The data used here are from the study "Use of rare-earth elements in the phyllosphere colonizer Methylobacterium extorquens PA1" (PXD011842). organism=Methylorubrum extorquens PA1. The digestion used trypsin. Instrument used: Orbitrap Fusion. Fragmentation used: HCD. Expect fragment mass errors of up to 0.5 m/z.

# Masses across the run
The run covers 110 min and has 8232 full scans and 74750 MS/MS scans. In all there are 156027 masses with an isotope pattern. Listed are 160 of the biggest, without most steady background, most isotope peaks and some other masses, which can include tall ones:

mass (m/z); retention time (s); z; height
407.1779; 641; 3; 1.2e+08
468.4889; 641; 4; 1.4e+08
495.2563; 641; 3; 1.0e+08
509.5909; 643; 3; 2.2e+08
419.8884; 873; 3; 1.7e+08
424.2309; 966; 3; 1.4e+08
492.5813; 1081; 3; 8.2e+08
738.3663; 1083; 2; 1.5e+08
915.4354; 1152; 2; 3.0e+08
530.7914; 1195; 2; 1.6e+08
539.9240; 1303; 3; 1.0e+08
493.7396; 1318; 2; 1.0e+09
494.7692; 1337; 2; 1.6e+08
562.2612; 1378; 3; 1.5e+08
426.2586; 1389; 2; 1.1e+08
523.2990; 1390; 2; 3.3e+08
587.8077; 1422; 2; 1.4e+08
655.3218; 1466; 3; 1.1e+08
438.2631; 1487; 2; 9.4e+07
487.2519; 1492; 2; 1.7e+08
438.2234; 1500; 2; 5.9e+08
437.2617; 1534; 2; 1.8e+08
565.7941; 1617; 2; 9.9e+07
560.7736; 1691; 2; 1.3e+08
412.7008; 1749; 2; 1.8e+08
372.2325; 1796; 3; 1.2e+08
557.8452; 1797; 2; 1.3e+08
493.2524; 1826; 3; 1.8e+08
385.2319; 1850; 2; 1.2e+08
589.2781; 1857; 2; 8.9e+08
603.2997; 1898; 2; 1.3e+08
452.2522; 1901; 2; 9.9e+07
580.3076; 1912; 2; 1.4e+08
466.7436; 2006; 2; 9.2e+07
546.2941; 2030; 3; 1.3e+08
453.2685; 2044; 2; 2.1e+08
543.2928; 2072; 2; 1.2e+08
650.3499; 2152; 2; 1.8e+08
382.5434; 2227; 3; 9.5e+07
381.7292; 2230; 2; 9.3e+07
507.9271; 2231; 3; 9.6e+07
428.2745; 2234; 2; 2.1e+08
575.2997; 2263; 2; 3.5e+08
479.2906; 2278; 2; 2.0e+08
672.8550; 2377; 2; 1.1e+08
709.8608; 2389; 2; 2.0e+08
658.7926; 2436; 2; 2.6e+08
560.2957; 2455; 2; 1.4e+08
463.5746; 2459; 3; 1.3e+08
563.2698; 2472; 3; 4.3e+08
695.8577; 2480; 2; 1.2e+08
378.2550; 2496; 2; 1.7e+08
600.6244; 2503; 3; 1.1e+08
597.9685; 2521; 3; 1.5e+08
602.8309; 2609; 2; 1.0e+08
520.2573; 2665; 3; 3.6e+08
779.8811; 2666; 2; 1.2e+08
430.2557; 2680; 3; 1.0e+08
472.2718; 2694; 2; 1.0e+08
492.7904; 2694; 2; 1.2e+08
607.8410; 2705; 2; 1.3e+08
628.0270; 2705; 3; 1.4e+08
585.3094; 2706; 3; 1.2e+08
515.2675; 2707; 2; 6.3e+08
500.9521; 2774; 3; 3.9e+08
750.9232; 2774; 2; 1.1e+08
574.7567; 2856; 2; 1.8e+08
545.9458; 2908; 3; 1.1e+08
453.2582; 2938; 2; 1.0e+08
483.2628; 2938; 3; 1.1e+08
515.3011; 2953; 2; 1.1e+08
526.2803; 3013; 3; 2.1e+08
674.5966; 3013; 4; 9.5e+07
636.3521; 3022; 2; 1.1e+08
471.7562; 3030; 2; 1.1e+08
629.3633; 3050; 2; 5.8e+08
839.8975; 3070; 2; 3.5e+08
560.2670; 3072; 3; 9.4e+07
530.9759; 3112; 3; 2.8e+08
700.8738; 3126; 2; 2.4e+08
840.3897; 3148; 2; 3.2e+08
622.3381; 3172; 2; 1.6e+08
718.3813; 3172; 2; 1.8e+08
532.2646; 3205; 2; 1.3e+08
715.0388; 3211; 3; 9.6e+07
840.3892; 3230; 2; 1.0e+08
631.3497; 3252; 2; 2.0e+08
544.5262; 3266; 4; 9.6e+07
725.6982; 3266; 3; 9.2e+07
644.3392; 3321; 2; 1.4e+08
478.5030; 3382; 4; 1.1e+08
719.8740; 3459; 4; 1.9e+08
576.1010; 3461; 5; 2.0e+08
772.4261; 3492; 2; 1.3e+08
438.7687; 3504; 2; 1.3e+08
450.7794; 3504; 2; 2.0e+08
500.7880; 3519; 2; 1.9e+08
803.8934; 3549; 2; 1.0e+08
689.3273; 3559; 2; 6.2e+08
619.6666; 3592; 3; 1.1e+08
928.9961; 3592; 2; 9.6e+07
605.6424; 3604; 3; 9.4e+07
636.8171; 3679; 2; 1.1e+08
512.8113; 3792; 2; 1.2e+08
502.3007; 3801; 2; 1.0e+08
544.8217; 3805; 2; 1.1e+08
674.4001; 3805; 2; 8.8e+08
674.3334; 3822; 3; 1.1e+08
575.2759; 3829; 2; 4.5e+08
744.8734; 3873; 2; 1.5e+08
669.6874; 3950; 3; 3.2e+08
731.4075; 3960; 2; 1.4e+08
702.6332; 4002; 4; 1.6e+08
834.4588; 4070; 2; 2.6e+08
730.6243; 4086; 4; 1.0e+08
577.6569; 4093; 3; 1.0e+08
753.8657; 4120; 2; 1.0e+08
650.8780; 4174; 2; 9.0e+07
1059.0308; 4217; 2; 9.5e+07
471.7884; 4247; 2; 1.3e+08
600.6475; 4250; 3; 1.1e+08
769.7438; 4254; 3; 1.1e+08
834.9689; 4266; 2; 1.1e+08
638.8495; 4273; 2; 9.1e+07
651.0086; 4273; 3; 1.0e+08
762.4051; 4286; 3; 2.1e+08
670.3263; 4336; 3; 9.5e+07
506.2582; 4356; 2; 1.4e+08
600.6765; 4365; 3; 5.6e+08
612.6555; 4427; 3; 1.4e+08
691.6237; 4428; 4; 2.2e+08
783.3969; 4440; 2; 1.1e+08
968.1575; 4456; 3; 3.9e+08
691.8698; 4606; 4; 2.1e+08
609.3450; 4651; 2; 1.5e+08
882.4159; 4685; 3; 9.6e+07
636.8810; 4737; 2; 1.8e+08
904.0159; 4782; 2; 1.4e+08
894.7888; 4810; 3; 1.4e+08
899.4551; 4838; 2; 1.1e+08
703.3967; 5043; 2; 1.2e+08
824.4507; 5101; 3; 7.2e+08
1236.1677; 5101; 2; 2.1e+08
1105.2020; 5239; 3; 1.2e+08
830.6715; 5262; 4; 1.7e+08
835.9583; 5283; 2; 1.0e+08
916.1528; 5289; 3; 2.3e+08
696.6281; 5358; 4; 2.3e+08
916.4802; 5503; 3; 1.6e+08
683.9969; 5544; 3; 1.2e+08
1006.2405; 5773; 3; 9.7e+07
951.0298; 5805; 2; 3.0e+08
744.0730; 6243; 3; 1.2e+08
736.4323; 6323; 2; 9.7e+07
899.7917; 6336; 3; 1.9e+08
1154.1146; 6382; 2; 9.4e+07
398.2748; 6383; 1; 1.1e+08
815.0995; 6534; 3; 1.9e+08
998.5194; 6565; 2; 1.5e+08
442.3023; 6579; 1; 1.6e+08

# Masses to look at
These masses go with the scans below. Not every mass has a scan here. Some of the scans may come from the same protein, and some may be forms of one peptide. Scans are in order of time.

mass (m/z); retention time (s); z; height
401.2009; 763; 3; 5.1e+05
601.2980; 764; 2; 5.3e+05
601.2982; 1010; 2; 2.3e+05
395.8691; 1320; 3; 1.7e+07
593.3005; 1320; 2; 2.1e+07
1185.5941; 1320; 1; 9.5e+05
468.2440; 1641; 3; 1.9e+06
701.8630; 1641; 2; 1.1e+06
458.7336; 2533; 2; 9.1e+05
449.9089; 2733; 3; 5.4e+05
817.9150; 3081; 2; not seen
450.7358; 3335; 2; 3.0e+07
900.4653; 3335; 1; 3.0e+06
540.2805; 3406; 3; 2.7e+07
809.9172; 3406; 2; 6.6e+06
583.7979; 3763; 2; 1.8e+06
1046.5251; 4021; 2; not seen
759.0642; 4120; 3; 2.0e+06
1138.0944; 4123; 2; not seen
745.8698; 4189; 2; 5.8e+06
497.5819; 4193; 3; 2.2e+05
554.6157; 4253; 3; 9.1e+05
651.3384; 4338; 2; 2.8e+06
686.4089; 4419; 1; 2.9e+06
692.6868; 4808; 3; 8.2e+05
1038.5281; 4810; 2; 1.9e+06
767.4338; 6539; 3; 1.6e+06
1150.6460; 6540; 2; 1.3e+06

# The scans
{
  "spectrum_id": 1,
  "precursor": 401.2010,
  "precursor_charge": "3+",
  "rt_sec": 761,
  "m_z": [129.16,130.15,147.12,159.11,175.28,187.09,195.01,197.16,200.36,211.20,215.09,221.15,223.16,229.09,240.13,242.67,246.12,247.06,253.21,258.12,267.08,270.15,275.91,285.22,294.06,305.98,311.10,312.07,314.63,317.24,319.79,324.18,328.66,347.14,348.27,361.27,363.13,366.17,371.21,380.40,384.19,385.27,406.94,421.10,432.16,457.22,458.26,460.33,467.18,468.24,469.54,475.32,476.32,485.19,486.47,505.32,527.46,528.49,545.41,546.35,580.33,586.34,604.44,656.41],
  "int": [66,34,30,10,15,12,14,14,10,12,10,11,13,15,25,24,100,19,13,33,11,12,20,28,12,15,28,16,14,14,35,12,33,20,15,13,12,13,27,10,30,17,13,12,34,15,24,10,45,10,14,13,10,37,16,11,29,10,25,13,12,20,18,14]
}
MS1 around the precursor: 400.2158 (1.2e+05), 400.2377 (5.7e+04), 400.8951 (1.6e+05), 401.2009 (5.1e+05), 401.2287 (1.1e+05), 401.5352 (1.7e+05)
Interpretation: M(+15.99)HVTIEQAEK (99%)
Source protein: Formaldehyde-sensing protein EfgA (efgA, P0DX96, Methylorubrum extorquens)
Peaks accounted for:
129.16	y1-H2O
147.12	y1
267.08	b2-H2O
285.22	b2
347.14	y3
366.17	b3-H2O
384.19	b3
467.18	b4-H2O
468.24	b4-H2O isotope
475.32	y4
485.19	b4
604.44	y5

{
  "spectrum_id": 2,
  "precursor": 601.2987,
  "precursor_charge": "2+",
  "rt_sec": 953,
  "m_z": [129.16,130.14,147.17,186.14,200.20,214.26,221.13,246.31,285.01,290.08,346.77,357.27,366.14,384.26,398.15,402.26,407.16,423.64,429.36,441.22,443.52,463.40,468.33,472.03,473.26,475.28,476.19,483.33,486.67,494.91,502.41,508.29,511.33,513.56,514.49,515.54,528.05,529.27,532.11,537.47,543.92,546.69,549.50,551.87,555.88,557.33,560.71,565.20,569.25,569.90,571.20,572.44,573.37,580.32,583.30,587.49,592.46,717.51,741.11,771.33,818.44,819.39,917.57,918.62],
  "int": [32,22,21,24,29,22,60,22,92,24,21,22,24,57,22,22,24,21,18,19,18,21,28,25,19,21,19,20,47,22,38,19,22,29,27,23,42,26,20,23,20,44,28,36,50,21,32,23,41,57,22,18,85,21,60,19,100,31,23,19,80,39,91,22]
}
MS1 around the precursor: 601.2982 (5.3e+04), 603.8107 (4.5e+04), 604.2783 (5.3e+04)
Same neutral mass as scan 1, at another charge, but 3 min later. Shared peaks include that scan's b3, y1 and y4.
Interpretation: M(+15.99)HVTIEQAEK (99%)
Source protein: Formaldehyde-sensing protein EfgA (efgA, P0DX96, Methylorubrum extorquens)
Peaks accounted for:
129.16	y1-H2O
147.17	y1
366.14	b3-H2O
384.26	b3
475.28	y4
528.05	y9++
580.32	b5-H2O
592.46	p-H2O++
717.51	y6
818.44	y7
819.39	y7 isotope
917.57	y8
918.62	y8 isotope

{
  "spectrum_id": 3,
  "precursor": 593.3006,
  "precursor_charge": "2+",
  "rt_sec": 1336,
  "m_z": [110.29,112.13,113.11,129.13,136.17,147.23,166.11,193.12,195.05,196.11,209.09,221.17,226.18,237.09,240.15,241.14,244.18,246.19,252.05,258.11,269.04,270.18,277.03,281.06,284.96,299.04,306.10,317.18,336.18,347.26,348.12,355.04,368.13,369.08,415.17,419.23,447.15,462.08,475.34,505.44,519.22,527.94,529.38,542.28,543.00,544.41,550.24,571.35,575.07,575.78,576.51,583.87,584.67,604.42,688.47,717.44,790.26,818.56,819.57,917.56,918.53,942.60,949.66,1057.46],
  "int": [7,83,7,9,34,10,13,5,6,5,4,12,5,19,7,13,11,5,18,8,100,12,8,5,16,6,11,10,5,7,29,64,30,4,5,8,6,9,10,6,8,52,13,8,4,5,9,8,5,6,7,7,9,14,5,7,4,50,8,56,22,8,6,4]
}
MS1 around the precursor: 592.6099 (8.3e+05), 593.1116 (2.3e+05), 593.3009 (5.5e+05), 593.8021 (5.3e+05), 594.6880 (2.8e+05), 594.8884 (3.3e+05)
Compared with scan 1, this peptide measures about 15.99 Da lighter. Recurring here: scan 1's y1, y3, y4 and y5. Moved by the same mass: scan 1's b2 to 269.04, b3 to 368.13.
Interpretation: MHVTIEQAEK (99%)
Source protein: Formaldehyde-sensing protein EfgA (efgA, P0DX96, Methylorubrum extorquens)
Peaks accounted for:
110.29	imm(H)
129.13	y1-H2O
147.23	y1
241.14	a2
258.11	y2-H2O
269.04	b2
347.26	y3
368.13	b3
369.08	b3 isotope
475.34	y4
527.94	y9++
584.67	p-H2O++
604.42	y5
717.44	y6
818.56	y7
819.57	y7 isotope
917.56	y8
918.53	y8 isotope

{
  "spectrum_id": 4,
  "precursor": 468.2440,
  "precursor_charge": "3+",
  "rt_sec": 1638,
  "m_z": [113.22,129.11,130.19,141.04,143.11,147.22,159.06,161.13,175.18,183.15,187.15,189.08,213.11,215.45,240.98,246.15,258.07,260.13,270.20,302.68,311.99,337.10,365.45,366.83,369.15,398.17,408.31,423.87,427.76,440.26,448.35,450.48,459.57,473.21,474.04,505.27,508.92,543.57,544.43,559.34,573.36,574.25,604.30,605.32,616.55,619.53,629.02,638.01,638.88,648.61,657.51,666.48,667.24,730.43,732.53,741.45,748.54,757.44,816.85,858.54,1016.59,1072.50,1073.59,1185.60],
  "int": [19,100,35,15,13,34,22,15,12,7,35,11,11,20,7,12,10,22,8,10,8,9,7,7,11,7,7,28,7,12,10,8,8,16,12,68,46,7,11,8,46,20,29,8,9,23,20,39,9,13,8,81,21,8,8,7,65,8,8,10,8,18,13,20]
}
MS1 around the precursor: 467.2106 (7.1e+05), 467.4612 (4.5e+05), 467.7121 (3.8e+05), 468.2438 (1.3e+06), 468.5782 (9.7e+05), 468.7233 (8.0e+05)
Interpretation: AGEEAVDRESVLK (99%)
Source protein: LON peptidase substrate-binding domain-containing protein (BK022_18675, A0A1S1P367, Methylorubrum extorquens)
Peaks accounted for:
129.11	b2
147.22	y1
258.07	b3
260.13	y2
270.20	b6-H2O++
337.10	b7++
369.15	b4-H2O
423.87	y7++
440.26	b5-H2O
473.21	y8++
508.92	y9++
573.36	y10++
629.02	b12++ or y11-H2O++
638.01	y11++
657.51	y12-H2O++
666.48	y12++
1016.59	y9

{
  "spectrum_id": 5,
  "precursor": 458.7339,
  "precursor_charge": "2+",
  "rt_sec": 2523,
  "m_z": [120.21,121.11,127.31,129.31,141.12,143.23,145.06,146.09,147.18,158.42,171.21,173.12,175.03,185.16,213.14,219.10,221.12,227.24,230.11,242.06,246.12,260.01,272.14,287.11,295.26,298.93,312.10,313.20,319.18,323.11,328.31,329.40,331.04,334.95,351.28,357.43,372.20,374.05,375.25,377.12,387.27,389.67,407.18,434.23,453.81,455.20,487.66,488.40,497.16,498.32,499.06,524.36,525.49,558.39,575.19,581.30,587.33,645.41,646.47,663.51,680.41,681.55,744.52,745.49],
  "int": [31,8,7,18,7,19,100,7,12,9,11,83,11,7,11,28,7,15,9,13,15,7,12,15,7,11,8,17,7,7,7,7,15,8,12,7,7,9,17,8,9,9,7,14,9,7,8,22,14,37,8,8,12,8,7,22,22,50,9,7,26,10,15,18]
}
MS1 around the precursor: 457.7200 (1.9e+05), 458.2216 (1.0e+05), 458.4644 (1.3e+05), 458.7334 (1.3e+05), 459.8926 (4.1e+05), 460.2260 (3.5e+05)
Interpretation: TAVFFGM(+15.99)K (95%)
Source protein: Formaldehyde-sensing protein EfgA (efgA, P0DX96, Methylorubrum extorquens)
Peaks accounted for:
120.21	imm(F)
145.06	a2
147.18	y1
173.12	b2
272.14	b3
351.28	y3
498.32	y4
645.41	y5
646.47	y5 isotope
744.52	y6

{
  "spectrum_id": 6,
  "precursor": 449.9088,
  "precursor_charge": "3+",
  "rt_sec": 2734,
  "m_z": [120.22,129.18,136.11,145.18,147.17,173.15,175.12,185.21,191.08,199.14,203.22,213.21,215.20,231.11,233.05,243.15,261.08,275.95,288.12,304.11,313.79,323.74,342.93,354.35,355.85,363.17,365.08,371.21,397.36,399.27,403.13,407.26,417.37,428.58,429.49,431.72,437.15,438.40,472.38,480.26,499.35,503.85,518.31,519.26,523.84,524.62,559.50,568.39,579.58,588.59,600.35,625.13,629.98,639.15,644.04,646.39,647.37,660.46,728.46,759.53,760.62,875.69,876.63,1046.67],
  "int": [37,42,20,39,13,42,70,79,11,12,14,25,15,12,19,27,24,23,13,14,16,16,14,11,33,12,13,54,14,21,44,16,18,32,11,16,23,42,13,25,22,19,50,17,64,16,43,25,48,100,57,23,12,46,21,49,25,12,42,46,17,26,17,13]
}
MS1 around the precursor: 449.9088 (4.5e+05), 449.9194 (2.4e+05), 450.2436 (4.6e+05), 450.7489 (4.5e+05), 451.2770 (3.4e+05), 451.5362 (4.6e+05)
Interpretation: ATESSLLKDLDR (99%)
Source protein: Uncharacterized protein (BK022_06325, A0A1S1P7X4, Methylorubrum extorquens)
Peaks accounted for:
145.18	a2
173.15	b2
175.12	y1
323.74	y5++
342.93	b7-H2O++
371.21	b4-H2O or y6-H2O++
403.13	y3
437.15	y7++
480.26	y8++
518.31	y4
519.26	y4 isotope
523.84	y9++
588.59	y10++
629.98	y11-H2O++
639.15	y11++
646.39	y5
647.37	y5 isotope
759.53	y6
760.62	y6 isotope
1046.67	y9

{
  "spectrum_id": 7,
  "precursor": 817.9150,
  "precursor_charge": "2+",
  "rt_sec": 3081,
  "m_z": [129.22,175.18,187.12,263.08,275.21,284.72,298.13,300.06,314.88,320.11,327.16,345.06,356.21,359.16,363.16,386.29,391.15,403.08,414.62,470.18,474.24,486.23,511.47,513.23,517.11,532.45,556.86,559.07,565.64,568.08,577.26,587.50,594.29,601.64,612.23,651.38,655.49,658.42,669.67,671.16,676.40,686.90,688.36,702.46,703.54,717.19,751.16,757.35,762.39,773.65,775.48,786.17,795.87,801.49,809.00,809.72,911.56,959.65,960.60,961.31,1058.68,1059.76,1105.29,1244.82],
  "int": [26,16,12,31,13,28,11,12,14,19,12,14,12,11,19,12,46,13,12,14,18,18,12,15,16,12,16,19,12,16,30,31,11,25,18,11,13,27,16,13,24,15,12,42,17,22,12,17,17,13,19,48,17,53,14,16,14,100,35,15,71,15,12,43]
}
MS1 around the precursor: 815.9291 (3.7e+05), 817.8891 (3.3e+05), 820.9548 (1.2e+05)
Interpretation: M(+15.99)DGAWVGSIDIAQKK (99%)
Source protein: Formaldehyde-sensing protein EfgA (efgA, P0DX96, Methylorubrum extorquens)
Peaks accounted for:
263.08	b2
275.21	y2
320.11	b3
363.16	a4
386.29	y3-NH3
391.15	b4
474.24	y4
577.26	b5
587.50	y5
658.42	y12++ or b6-H2O
676.40	b6
686.90	y13++
702.46	y6
703.54	y6 isotope
809.00	p-H2O++
959.65	y9
960.60	y9 isotope
1058.68	y10
1059.76	y10 isotope
1244.82	y11

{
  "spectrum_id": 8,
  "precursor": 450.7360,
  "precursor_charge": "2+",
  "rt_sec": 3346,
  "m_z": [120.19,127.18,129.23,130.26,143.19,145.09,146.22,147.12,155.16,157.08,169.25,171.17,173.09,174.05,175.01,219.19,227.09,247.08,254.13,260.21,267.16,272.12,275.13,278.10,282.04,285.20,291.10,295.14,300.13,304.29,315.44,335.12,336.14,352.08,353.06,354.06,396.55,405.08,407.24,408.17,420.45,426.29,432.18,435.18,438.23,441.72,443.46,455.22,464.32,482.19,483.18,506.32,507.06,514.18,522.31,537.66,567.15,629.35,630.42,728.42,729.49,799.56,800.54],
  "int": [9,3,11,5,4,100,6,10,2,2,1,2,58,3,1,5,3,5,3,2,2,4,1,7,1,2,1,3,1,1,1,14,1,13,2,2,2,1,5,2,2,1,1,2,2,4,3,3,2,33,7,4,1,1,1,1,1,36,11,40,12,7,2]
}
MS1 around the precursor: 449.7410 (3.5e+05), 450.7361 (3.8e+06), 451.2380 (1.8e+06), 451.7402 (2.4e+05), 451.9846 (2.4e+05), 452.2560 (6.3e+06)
Compared with scan 5, the neutral mass is about 16.00 Da lighter. Recurring here: that scan's b2, b3 and y1. Moved by the same mass: that scan's y3 to 335.12, y4 to 482.19, y5 to 629.35, y6 to 728.42.
Interpretation: TAVFFGMK (99%)
Source protein: Formaldehyde-sensing protein EfgA (efgA, P0DX96, Methylorubrum extorquens)
Peaks accounted for:
120.19	imm(F)
129.23	y1-H2O
145.09	a2
147.12	y1
155.16	b2-H2O
173.09	b2
254.13	b3-H2O
272.12	b3
278.10	y2
335.12	y3
441.72	p-H2O++
482.19	y4
483.18	y4 isotope
629.35	y5
630.42	y5 isotope
728.42	y6
729.49	y6 isotope
799.56	y7
800.54	y7 isotope

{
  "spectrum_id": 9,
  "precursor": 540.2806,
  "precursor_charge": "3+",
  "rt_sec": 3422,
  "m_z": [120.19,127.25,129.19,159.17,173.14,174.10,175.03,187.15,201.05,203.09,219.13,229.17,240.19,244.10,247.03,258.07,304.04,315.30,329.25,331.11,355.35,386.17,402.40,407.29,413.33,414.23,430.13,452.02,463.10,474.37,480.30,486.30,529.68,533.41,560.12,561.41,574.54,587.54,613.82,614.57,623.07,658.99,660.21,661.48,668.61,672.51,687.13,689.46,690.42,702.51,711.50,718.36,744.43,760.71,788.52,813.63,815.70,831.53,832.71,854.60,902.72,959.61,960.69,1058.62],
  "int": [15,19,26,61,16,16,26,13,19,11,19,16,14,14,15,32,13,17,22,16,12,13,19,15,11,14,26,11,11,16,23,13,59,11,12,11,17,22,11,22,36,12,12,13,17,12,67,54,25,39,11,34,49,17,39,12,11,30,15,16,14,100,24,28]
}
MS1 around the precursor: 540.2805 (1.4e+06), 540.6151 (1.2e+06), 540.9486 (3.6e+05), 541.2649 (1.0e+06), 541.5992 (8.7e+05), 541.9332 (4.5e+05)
Compared with scan 7, this peptide measures about 16.00 Da lighter. The peaks in common include scan 7's y4, y5, y6, y9, y10 and y13++. Moved by the same mass: scan 7's b2 to 247.03, b3 to 304.04, b5 to 561.41, b6 to 660.21.
Interpretation: MDGAWVGSIDIAQKK (99%)
Source protein: Formaldehyde-sensing protein EfgA (efgA, P0DX96, Methylorubrum extorquens)
Peaks accounted for:
129.19	y1-H2O
159.17	imm(W)
219.13	a2
229.17	b2-H2O
247.03	b2
304.04	b3
452.02	y8++
474.37	y4
480.30	y9++
529.68	y10++
561.41	b5
587.54	y5
623.07	y11++
660.21	b6
687.13	y13++
702.51	y6
744.43	y14++
815.70	y7
902.72	y8
959.61	y9
960.69	y9 isotope
1058.62	y10

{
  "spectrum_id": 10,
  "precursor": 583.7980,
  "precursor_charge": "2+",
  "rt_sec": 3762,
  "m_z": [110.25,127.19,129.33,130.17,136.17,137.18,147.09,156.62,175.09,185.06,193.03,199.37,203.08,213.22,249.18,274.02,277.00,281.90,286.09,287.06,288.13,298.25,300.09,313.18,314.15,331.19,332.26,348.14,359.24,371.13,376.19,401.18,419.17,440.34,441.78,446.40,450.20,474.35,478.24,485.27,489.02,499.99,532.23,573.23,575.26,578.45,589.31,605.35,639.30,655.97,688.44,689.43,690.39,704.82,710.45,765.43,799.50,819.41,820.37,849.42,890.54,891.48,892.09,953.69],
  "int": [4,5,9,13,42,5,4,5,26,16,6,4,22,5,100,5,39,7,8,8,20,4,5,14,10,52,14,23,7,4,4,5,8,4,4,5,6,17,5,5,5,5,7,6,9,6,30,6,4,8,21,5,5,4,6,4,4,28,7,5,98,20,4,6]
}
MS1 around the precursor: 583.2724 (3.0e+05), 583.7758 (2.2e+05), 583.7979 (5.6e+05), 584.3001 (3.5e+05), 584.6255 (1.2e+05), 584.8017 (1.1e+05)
Interpretation: YLAMVDDALR (99%)
Source protein: LON peptidase substrate-binding domain-containing protein (BK022_18675, A0A1S1P367, Methylorubrum extorquens)
Peaks accounted for:
175.09	y1
249.18	a2
277.00	b2
288.13	y2
348.14	b3
359.24	y3
474.35	y4
578.45	b5
589.31	y5
688.44	y6
689.43	y6 isotope
819.41	y7
820.37	y7 isotope
890.54	y8
891.48	y8 isotope

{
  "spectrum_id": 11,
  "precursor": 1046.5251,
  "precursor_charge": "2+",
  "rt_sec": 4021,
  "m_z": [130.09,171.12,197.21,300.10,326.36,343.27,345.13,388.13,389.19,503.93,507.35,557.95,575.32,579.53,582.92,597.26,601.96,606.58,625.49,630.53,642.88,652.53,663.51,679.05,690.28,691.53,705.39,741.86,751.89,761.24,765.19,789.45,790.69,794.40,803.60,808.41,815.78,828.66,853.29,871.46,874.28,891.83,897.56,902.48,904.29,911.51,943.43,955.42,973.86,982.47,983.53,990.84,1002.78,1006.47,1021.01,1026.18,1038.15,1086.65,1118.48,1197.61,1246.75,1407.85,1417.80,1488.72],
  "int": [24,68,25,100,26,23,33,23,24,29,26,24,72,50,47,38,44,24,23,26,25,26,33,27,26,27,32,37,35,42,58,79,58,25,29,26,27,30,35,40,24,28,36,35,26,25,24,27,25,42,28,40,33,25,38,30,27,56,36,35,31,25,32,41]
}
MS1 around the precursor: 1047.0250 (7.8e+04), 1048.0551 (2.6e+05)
Interpretation: AVELGTQM(+15.99)C(+57.02)IAIVDSGGNLK (99%)
Source protein: Formaldehyde-sensing protein EfgA (efgA, P0DX96, Methylorubrum extorquens)
Peaks accounted for:
130.09	y1-NH3
171.12	b2
300.10	b3
575.32	y6
690.28	y7
761.24	y14++
789.45	y8
902.48	y9
1006.47	b9
1086.65	y11
1246.75	y12

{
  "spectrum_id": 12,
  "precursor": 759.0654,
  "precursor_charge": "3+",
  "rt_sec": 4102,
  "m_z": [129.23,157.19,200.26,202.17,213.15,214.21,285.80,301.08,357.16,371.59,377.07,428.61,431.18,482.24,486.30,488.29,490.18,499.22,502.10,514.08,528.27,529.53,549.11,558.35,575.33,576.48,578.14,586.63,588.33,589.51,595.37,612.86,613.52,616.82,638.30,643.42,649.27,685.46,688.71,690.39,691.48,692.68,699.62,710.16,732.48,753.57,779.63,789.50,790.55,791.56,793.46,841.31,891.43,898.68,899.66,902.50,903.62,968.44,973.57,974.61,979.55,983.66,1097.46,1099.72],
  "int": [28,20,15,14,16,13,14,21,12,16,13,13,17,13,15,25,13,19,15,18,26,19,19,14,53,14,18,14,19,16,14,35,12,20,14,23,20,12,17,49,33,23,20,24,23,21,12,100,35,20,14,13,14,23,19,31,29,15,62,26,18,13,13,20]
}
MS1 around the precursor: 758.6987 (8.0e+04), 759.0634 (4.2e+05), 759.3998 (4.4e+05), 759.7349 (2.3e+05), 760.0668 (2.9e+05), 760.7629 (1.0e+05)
Against scan 11, this peptide measures about 183.14 Da heavier. Shared peaks include that scan's y6, y7, y8 and y9.
Interpretation: AKAVELGTQMC(+57.02)IAIVDSGGNLK (99%)
Source protein: Formaldehyde-sensing protein EfgA (efgA, P0DX96, Methylorubrum extorquens)
Peaks accounted for:
200.26	b2
431.18	y4
488.29	y5
558.35	y6-NH3
575.33	y6
576.48	y6 isotope
595.37	b11++ or b6-NH3
690.39	y7
753.57	y14++
789.50	y8
790.55	y8 isotope
793.46	b15++
898.68	b9
902.50	y9
973.57	y10
974.61	y10 isotope

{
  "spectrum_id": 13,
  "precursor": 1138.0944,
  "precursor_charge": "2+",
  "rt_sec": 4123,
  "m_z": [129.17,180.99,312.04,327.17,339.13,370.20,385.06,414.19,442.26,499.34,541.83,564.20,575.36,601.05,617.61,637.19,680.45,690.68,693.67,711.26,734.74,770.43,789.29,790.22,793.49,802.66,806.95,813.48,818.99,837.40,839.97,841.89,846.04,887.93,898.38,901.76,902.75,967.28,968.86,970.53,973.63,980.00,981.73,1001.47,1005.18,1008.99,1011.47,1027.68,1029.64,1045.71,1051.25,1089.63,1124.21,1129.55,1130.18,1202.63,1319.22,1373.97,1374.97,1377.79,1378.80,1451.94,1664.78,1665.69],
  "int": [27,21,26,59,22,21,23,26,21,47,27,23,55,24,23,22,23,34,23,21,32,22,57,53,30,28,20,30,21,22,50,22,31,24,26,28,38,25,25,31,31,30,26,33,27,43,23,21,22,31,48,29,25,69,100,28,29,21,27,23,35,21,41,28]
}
The same neutral mass as scan 12, in a different charge state and at about the same time. The peaks in common include scan 12's b9, b15++, y6, y7, y8, y9 and y10.
Interpretation: AKAVELGTQMC(+57.02)IAIVDSGGNLK (99%)
Source protein: Formaldehyde-sensing protein EfgA (efgA, P0DX96, Methylorubrum extorquens)
Peaks accounted for:
129.17	y1-H2O
370.20	b4
414.19	y4-NH3
499.34	b5
575.36	y6
680.45	y13-H2O++
690.68	y7
770.43	b8
789.29	y8
793.49	b15++
898.38	b9
902.75	y9
973.63	y10
1011.47	b10-H2O
1029.64	b10
1129.55	p-H2O++
1373.97	b13
1377.79	y13

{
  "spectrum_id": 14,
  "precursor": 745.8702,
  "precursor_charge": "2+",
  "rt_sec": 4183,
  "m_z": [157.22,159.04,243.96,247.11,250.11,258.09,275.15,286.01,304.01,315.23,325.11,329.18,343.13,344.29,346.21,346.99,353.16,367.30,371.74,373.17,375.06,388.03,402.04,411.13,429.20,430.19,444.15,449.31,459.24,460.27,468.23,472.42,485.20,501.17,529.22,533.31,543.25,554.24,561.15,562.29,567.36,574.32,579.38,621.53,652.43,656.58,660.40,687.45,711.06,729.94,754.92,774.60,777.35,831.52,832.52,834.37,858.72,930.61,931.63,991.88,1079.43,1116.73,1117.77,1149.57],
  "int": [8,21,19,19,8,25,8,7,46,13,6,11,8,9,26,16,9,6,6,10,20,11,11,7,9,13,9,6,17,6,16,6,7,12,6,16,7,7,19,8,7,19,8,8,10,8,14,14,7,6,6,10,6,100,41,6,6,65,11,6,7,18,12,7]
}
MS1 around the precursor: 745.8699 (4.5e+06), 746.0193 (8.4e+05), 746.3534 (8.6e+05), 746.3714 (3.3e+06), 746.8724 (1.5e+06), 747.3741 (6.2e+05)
Against scan 9, this peptide measures about 128.09 Da lighter. Recurring here: that scan's b2, b3, b5 and b6. Moved by the same mass: that scan's y4 to 346.21 (y3 here), y5 to 459.24 (y4 here), y6 to 574.32 (y5 here), y7 to 687.45 (y6 here), y8 to 774.60 (y7 here).
Interpretation: MDGAWVGSIDIAQK (99%)
Source protein: Formaldehyde-sensing protein EfgA (efgA, P0DX96, Methylorubrum extorquens)
Peaks accounted for:
159.04	imm(W)
247.11	b2
258.09	y2-NH3
275.15	y2
286.01	b3-H2O
304.01	b3
329.18	y3-NH3
346.21	y3
375.06	b4
388.03	y7++
459.24	y4
460.27	y4 isotope
533.31	a5
543.25	b5-H2O
561.15	b5
562.29	b5 isotope
574.32	y5
660.40	b6
687.45	y6
774.60	y7
831.52	y8
832.52	y8 isotope
930.61	y9
931.63	y9 isotope
1116.73	y10
1117.77	y10 isotope

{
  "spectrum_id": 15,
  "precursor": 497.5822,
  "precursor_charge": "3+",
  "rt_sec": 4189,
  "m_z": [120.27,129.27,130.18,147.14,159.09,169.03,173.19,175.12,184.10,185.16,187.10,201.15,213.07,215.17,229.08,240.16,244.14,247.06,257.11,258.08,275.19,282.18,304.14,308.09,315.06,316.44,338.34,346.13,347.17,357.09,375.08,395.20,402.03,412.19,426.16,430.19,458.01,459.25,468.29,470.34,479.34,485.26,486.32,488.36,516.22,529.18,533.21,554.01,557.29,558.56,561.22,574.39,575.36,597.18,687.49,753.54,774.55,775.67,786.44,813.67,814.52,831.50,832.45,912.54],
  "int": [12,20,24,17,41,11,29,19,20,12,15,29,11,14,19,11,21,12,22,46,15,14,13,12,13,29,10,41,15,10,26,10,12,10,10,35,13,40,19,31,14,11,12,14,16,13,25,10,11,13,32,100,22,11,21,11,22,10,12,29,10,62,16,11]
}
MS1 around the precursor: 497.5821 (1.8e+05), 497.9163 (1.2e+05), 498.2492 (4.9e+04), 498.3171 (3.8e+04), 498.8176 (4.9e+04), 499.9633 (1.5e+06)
The same neutral mass as scan 14, in a different charge state and at about the same time. Shared peaks include that scan's b4, b5, y2, y3, y5, y6, y7 and y8.
Interpretation: MDGAWVGSIDIAQK (99%)
Source protein: Formaldehyde-sensing protein EfgA (efgA, P0DX96, Methylorubrum extorquens)
Peaks accounted for:
147.14	y1
159.09	imm(W)
229.08	b2-H2O
247.06	b2
275.19	y2
304.14	b3
346.13	y3
357.09	b4-H2O
375.08	b4
459.25	y4 or b9++
557.29	y5-NH3
561.22	b5
574.39	y5
575.36	y5 isotope
687.49	y6
774.55	y7
775.67	y7 isotope
831.50	y8
832.45	y8 isotope

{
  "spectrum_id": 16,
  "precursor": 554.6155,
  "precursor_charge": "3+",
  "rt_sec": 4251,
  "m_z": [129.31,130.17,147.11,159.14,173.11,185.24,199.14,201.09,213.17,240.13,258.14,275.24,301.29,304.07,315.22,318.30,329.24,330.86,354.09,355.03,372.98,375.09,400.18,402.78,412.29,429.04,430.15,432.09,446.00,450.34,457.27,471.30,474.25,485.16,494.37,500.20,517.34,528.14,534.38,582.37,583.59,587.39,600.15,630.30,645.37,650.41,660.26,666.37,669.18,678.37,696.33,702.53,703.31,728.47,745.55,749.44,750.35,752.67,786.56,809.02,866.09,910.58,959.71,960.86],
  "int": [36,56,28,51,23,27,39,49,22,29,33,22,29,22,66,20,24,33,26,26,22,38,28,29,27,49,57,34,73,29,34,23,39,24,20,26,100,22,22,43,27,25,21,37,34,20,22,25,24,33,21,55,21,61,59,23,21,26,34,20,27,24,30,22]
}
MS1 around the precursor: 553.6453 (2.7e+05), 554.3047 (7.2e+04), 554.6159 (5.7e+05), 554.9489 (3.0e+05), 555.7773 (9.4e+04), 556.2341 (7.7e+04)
Compared with scan 9, this peptide measures about 43.00 Da heavier. Shared peaks include that scan's b3 and b6. Moved by the same mass: scan 9's y4 to 517.34, y5 to 630.30, y6 to 745.55.
Interpretation: MDGAWVGSIDIAQK(+43.01)K (90%)
Source protein: Formaldehyde-sensing protein EfgA (efgA, P0DX96, Methylorubrum extorquens)
Peaks accounted for:
147.11	y1
159.14	imm(W)
304.07	b3
318.30	y2
375.09	b4
402.78	b8++
430.15	y7++ or y11+++
446.00	y3
450.34	b9-H2O++
500.20	y4-NH3
517.34	y4
630.30	y5
660.26	b6
745.55	y6
749.44	b14-H2O++

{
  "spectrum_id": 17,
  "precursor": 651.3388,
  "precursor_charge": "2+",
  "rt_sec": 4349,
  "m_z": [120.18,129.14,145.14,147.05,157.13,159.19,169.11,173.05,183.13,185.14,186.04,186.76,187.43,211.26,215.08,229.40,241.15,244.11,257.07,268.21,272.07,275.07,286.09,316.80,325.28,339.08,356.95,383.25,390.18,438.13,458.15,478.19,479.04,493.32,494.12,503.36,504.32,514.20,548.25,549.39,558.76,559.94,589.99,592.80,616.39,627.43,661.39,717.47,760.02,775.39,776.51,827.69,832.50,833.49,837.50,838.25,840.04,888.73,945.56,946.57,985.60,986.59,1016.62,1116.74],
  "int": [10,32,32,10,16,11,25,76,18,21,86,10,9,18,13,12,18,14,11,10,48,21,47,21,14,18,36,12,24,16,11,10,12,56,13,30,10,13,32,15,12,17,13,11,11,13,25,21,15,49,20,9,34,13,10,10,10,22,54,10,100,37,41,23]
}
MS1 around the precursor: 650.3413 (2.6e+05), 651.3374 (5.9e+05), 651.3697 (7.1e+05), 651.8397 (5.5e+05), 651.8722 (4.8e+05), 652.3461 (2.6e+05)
Interpretation: GQMPLNIFEPR (99%)
Source protein: LON peptidase substrate-binding domain-containing protein (BK022_18675, A0A1S1P367, Methylorubrum extorquens)
Peaks accounted for:
120.18	imm(F)
157.13	y1-H2O
169.11	b2-NH3
186.04	b2
272.07	y2
383.25	y3-H2O
493.32	y8++
548.25	y4
549.39	y4 isotope
558.76	y9++
661.39	y5
775.39	y6
776.51	y6 isotope
985.60	y8
986.59	y8 isotope
1116.74	y9

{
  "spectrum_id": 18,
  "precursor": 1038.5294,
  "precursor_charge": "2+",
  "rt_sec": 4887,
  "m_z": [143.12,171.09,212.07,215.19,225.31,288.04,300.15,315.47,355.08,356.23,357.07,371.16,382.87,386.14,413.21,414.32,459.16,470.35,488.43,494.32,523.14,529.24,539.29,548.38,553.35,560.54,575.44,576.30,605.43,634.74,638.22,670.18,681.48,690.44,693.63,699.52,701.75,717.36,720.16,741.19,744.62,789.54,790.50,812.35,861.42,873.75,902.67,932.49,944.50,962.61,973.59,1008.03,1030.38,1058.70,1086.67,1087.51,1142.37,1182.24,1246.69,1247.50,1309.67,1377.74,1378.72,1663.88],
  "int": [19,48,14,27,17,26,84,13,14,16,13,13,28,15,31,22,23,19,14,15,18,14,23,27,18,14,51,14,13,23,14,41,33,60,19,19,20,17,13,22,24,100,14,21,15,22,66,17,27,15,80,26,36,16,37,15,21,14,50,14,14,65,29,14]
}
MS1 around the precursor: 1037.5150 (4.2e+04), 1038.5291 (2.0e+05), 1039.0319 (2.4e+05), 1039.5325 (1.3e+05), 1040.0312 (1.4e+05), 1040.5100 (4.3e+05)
Compared with scan 11, the neutral mass is about 15.99 Da lighter. The peaks in common include that scan's b2, b3, y6, y7, y8, y9, y11 and y12.
Interpretation: AVELGTQMC(+57.02)IAIVDSGGNLK (99%)
Source protein: Formaldehyde-sensing protein EfgA (efgA, P0DX96, Methylorubrum extorquens)
Peaks accounted for:
143.12	a2
171.09	b2
300.15	b3
356.23	y3-H2O
413.21	b4
470.35	b5
488.43	y5
553.35	b6-H2O
575.44	y6
576.30	y6 isotope
681.48	b7-H2O
690.44	y7
699.52	b7
789.54	y8
790.50	y8 isotope
812.35	b8-H2O
902.67	y9
962.61	a9
973.59	y10
1030.38	p-NH3++
1086.67	y11
1087.51	y11 isotope
1246.69	y12
1247.50	y12 isotope
1377.74	y13
1378.72	y13 isotope
1663.88	y16

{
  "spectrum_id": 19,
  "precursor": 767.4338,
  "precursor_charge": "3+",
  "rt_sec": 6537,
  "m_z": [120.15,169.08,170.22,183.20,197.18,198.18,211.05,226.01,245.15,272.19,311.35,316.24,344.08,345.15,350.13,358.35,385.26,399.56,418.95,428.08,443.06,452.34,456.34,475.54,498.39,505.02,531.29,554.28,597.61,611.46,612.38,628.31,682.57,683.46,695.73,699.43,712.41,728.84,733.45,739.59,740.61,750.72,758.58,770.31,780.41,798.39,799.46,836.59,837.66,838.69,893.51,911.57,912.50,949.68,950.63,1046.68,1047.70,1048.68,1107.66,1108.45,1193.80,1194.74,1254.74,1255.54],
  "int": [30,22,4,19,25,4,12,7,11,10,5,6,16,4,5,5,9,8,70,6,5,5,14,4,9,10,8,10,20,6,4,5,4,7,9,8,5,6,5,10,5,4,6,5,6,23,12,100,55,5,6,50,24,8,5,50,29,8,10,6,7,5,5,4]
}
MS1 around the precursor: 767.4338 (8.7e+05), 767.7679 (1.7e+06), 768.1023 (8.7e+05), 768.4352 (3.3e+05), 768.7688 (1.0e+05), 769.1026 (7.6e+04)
Interpretation: SPADC(+57.02)PAVIPVFPLPGALLLPR (99%)
Source protein: LON peptidase substrate-binding domain-containing protein (BK022_18675, A0A1S1P367, Methylorubrum extorquens)
Peaks accounted for:
120.15	imm(F)
272.19	y2
385.26	y3
418.95	y8++
456.34	b9++
475.54	y9++
498.39	y4
505.02	b10++
531.29	b5
554.28	b11++
597.61	y11++
611.46	y5
628.31	b6
682.57	y6
695.73	y13++
699.43	b7
739.59	y7
740.61	y7 isotope
780.41	b8-H2O
798.39	b8
799.46	b8 isotope
836.59	y8
837.66	y8 isotope
911.57	b9
912.50	b9 isotope
949.68	y9
950.63	y9 isotope
1046.68	y10
1047.70	y10 isotope
1193.80	y11
1194.74	y11 isotope
1254.74	b12
1255.54	b12 isotope

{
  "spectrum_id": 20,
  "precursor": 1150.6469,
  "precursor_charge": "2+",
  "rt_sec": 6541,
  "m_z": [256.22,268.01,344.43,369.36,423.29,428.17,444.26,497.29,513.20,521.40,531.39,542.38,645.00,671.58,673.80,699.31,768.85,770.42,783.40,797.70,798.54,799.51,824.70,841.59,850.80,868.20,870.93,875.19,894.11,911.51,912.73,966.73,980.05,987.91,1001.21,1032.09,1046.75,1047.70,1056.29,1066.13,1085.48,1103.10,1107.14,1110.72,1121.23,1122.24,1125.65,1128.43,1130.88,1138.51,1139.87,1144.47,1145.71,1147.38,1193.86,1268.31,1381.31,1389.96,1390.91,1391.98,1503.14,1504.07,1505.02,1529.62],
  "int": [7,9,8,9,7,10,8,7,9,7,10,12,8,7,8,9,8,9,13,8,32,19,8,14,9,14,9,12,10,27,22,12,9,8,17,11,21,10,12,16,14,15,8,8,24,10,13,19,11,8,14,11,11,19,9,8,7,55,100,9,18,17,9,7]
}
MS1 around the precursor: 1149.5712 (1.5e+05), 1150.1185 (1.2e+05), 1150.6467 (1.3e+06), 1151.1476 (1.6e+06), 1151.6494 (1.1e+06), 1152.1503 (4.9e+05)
Same neutral mass as scan 19, at another charge and at about the same time. Shared peaks include that scan's b5, b7, b8, b9, y10 and y11.
Interpretation: SPADC(+57.02)PAVIPVFPLPGALLLPR (90%)
Source protein: LON peptidase substrate-binding domain-containing protein (BK022_18675, A0A1S1P367, Methylorubrum extorquens)
Peaks accounted for:
256.22	b3
513.20	b5-H2O
531.39	b5
699.31	b7
770.42	a8
798.54	b8
799.51	b8 isotope
911.51	b9
1046.75	y10
1047.70	y10 isotope
1107.14	y21++
1193.86	y11
1389.96	y13
1503.14	y14
1504.07	y14 isotope

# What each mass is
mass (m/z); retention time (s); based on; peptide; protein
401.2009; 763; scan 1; M(+15.99)HVTIEQAEK; efgA
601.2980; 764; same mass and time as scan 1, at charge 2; M(+15.99)HVTIEQAEK; efgA
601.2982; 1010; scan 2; M(+15.99)HVTIEQAEK; efgA
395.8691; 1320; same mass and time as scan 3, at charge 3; MHVTIEQAEK; efgA
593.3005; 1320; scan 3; MHVTIEQAEK; efgA
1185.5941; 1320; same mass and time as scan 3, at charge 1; MHVTIEQAEK; efgA
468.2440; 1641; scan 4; AGEEAVDRESVLK; LON peptidase substrate-binding domain-containing protein (A0A1S1P367)
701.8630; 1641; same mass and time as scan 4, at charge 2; AGEEAVDRESVLK; LON peptidase substrate-binding domain-containing protein (A0A1S1P367)
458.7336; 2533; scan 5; TAVFFGM(+15.99)K; efgA
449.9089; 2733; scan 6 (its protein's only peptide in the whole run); ATESSLLKDLDR; Uncharacterized protein (A0A1S1P7X4) (rests on one peptide)
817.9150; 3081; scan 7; M(+15.99)DGAWVGSIDIAQKK; efgA
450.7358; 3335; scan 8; TAVFFGMK; efgA
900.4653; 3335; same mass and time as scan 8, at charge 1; TAVFFGMK; efgA
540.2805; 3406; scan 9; MDGAWVGSIDIAQKK; efgA
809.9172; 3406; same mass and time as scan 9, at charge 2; MDGAWVGSIDIAQKK; efgA
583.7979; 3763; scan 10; YLAMVDDALR; LON peptidase substrate-binding domain-containing protein (A0A1S1P367)
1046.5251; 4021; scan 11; AVELGTQM(+15.99)C(+57.02)IAIVDSGGNLK; efgA
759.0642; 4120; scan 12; AKAVELGTQMC(+57.02)IAIVDSGGNLK; efgA
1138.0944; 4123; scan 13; AKAVELGTQMC(+57.02)IAIVDSGGNLK; efgA
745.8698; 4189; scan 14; MDGAWVGSIDIAQK; efgA
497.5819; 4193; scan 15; MDGAWVGSIDIAQK; efgA
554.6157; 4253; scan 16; MDGAWVGSIDIAQK(+43.01)K; efgA
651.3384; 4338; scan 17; GQMPLNIFEPR; LON peptidase substrate-binding domain-containing protein (A0A1S1P367)
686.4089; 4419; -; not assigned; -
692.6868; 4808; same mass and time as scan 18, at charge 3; AVELGTQMC(+57.02)IAIVDSGGNLK; efgA
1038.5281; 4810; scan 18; AVELGTQMC(+57.02)IAIVDSGGNLK; efgA
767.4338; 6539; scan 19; SPADC(+57.02)PAVIPVFPLPGALLLPR; LON peptidase substrate-binding domain-containing protein (A0A1S1P367)
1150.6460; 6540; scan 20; SPADC(+57.02)PAVIPVFPLPGALLLPR; LON peptidase substrate-binding domain-containing protein (A0A1S1P367)

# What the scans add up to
- Scans 1, 2, 3, 5, 7, 8, 9, 11, 12, 13, 14, 15, 16 and 18: 6 peptides of Formaldehyde-sensing protein EfgA (efgA, P0DX96, Methylorubrum extorquens). These scans cover residues 1-10, 17-38, 43-57 and 60-67 of its 144 residues.
- Scans 4, 10, 17, 19 and 20: 4 peptides of LON peptidase substrate-binding domain-containing protein (BK022_18675, A0A1S1P367, Methylorubrum extorquens). These scans cover residues 9-51 and 134-146 of its 222 residues.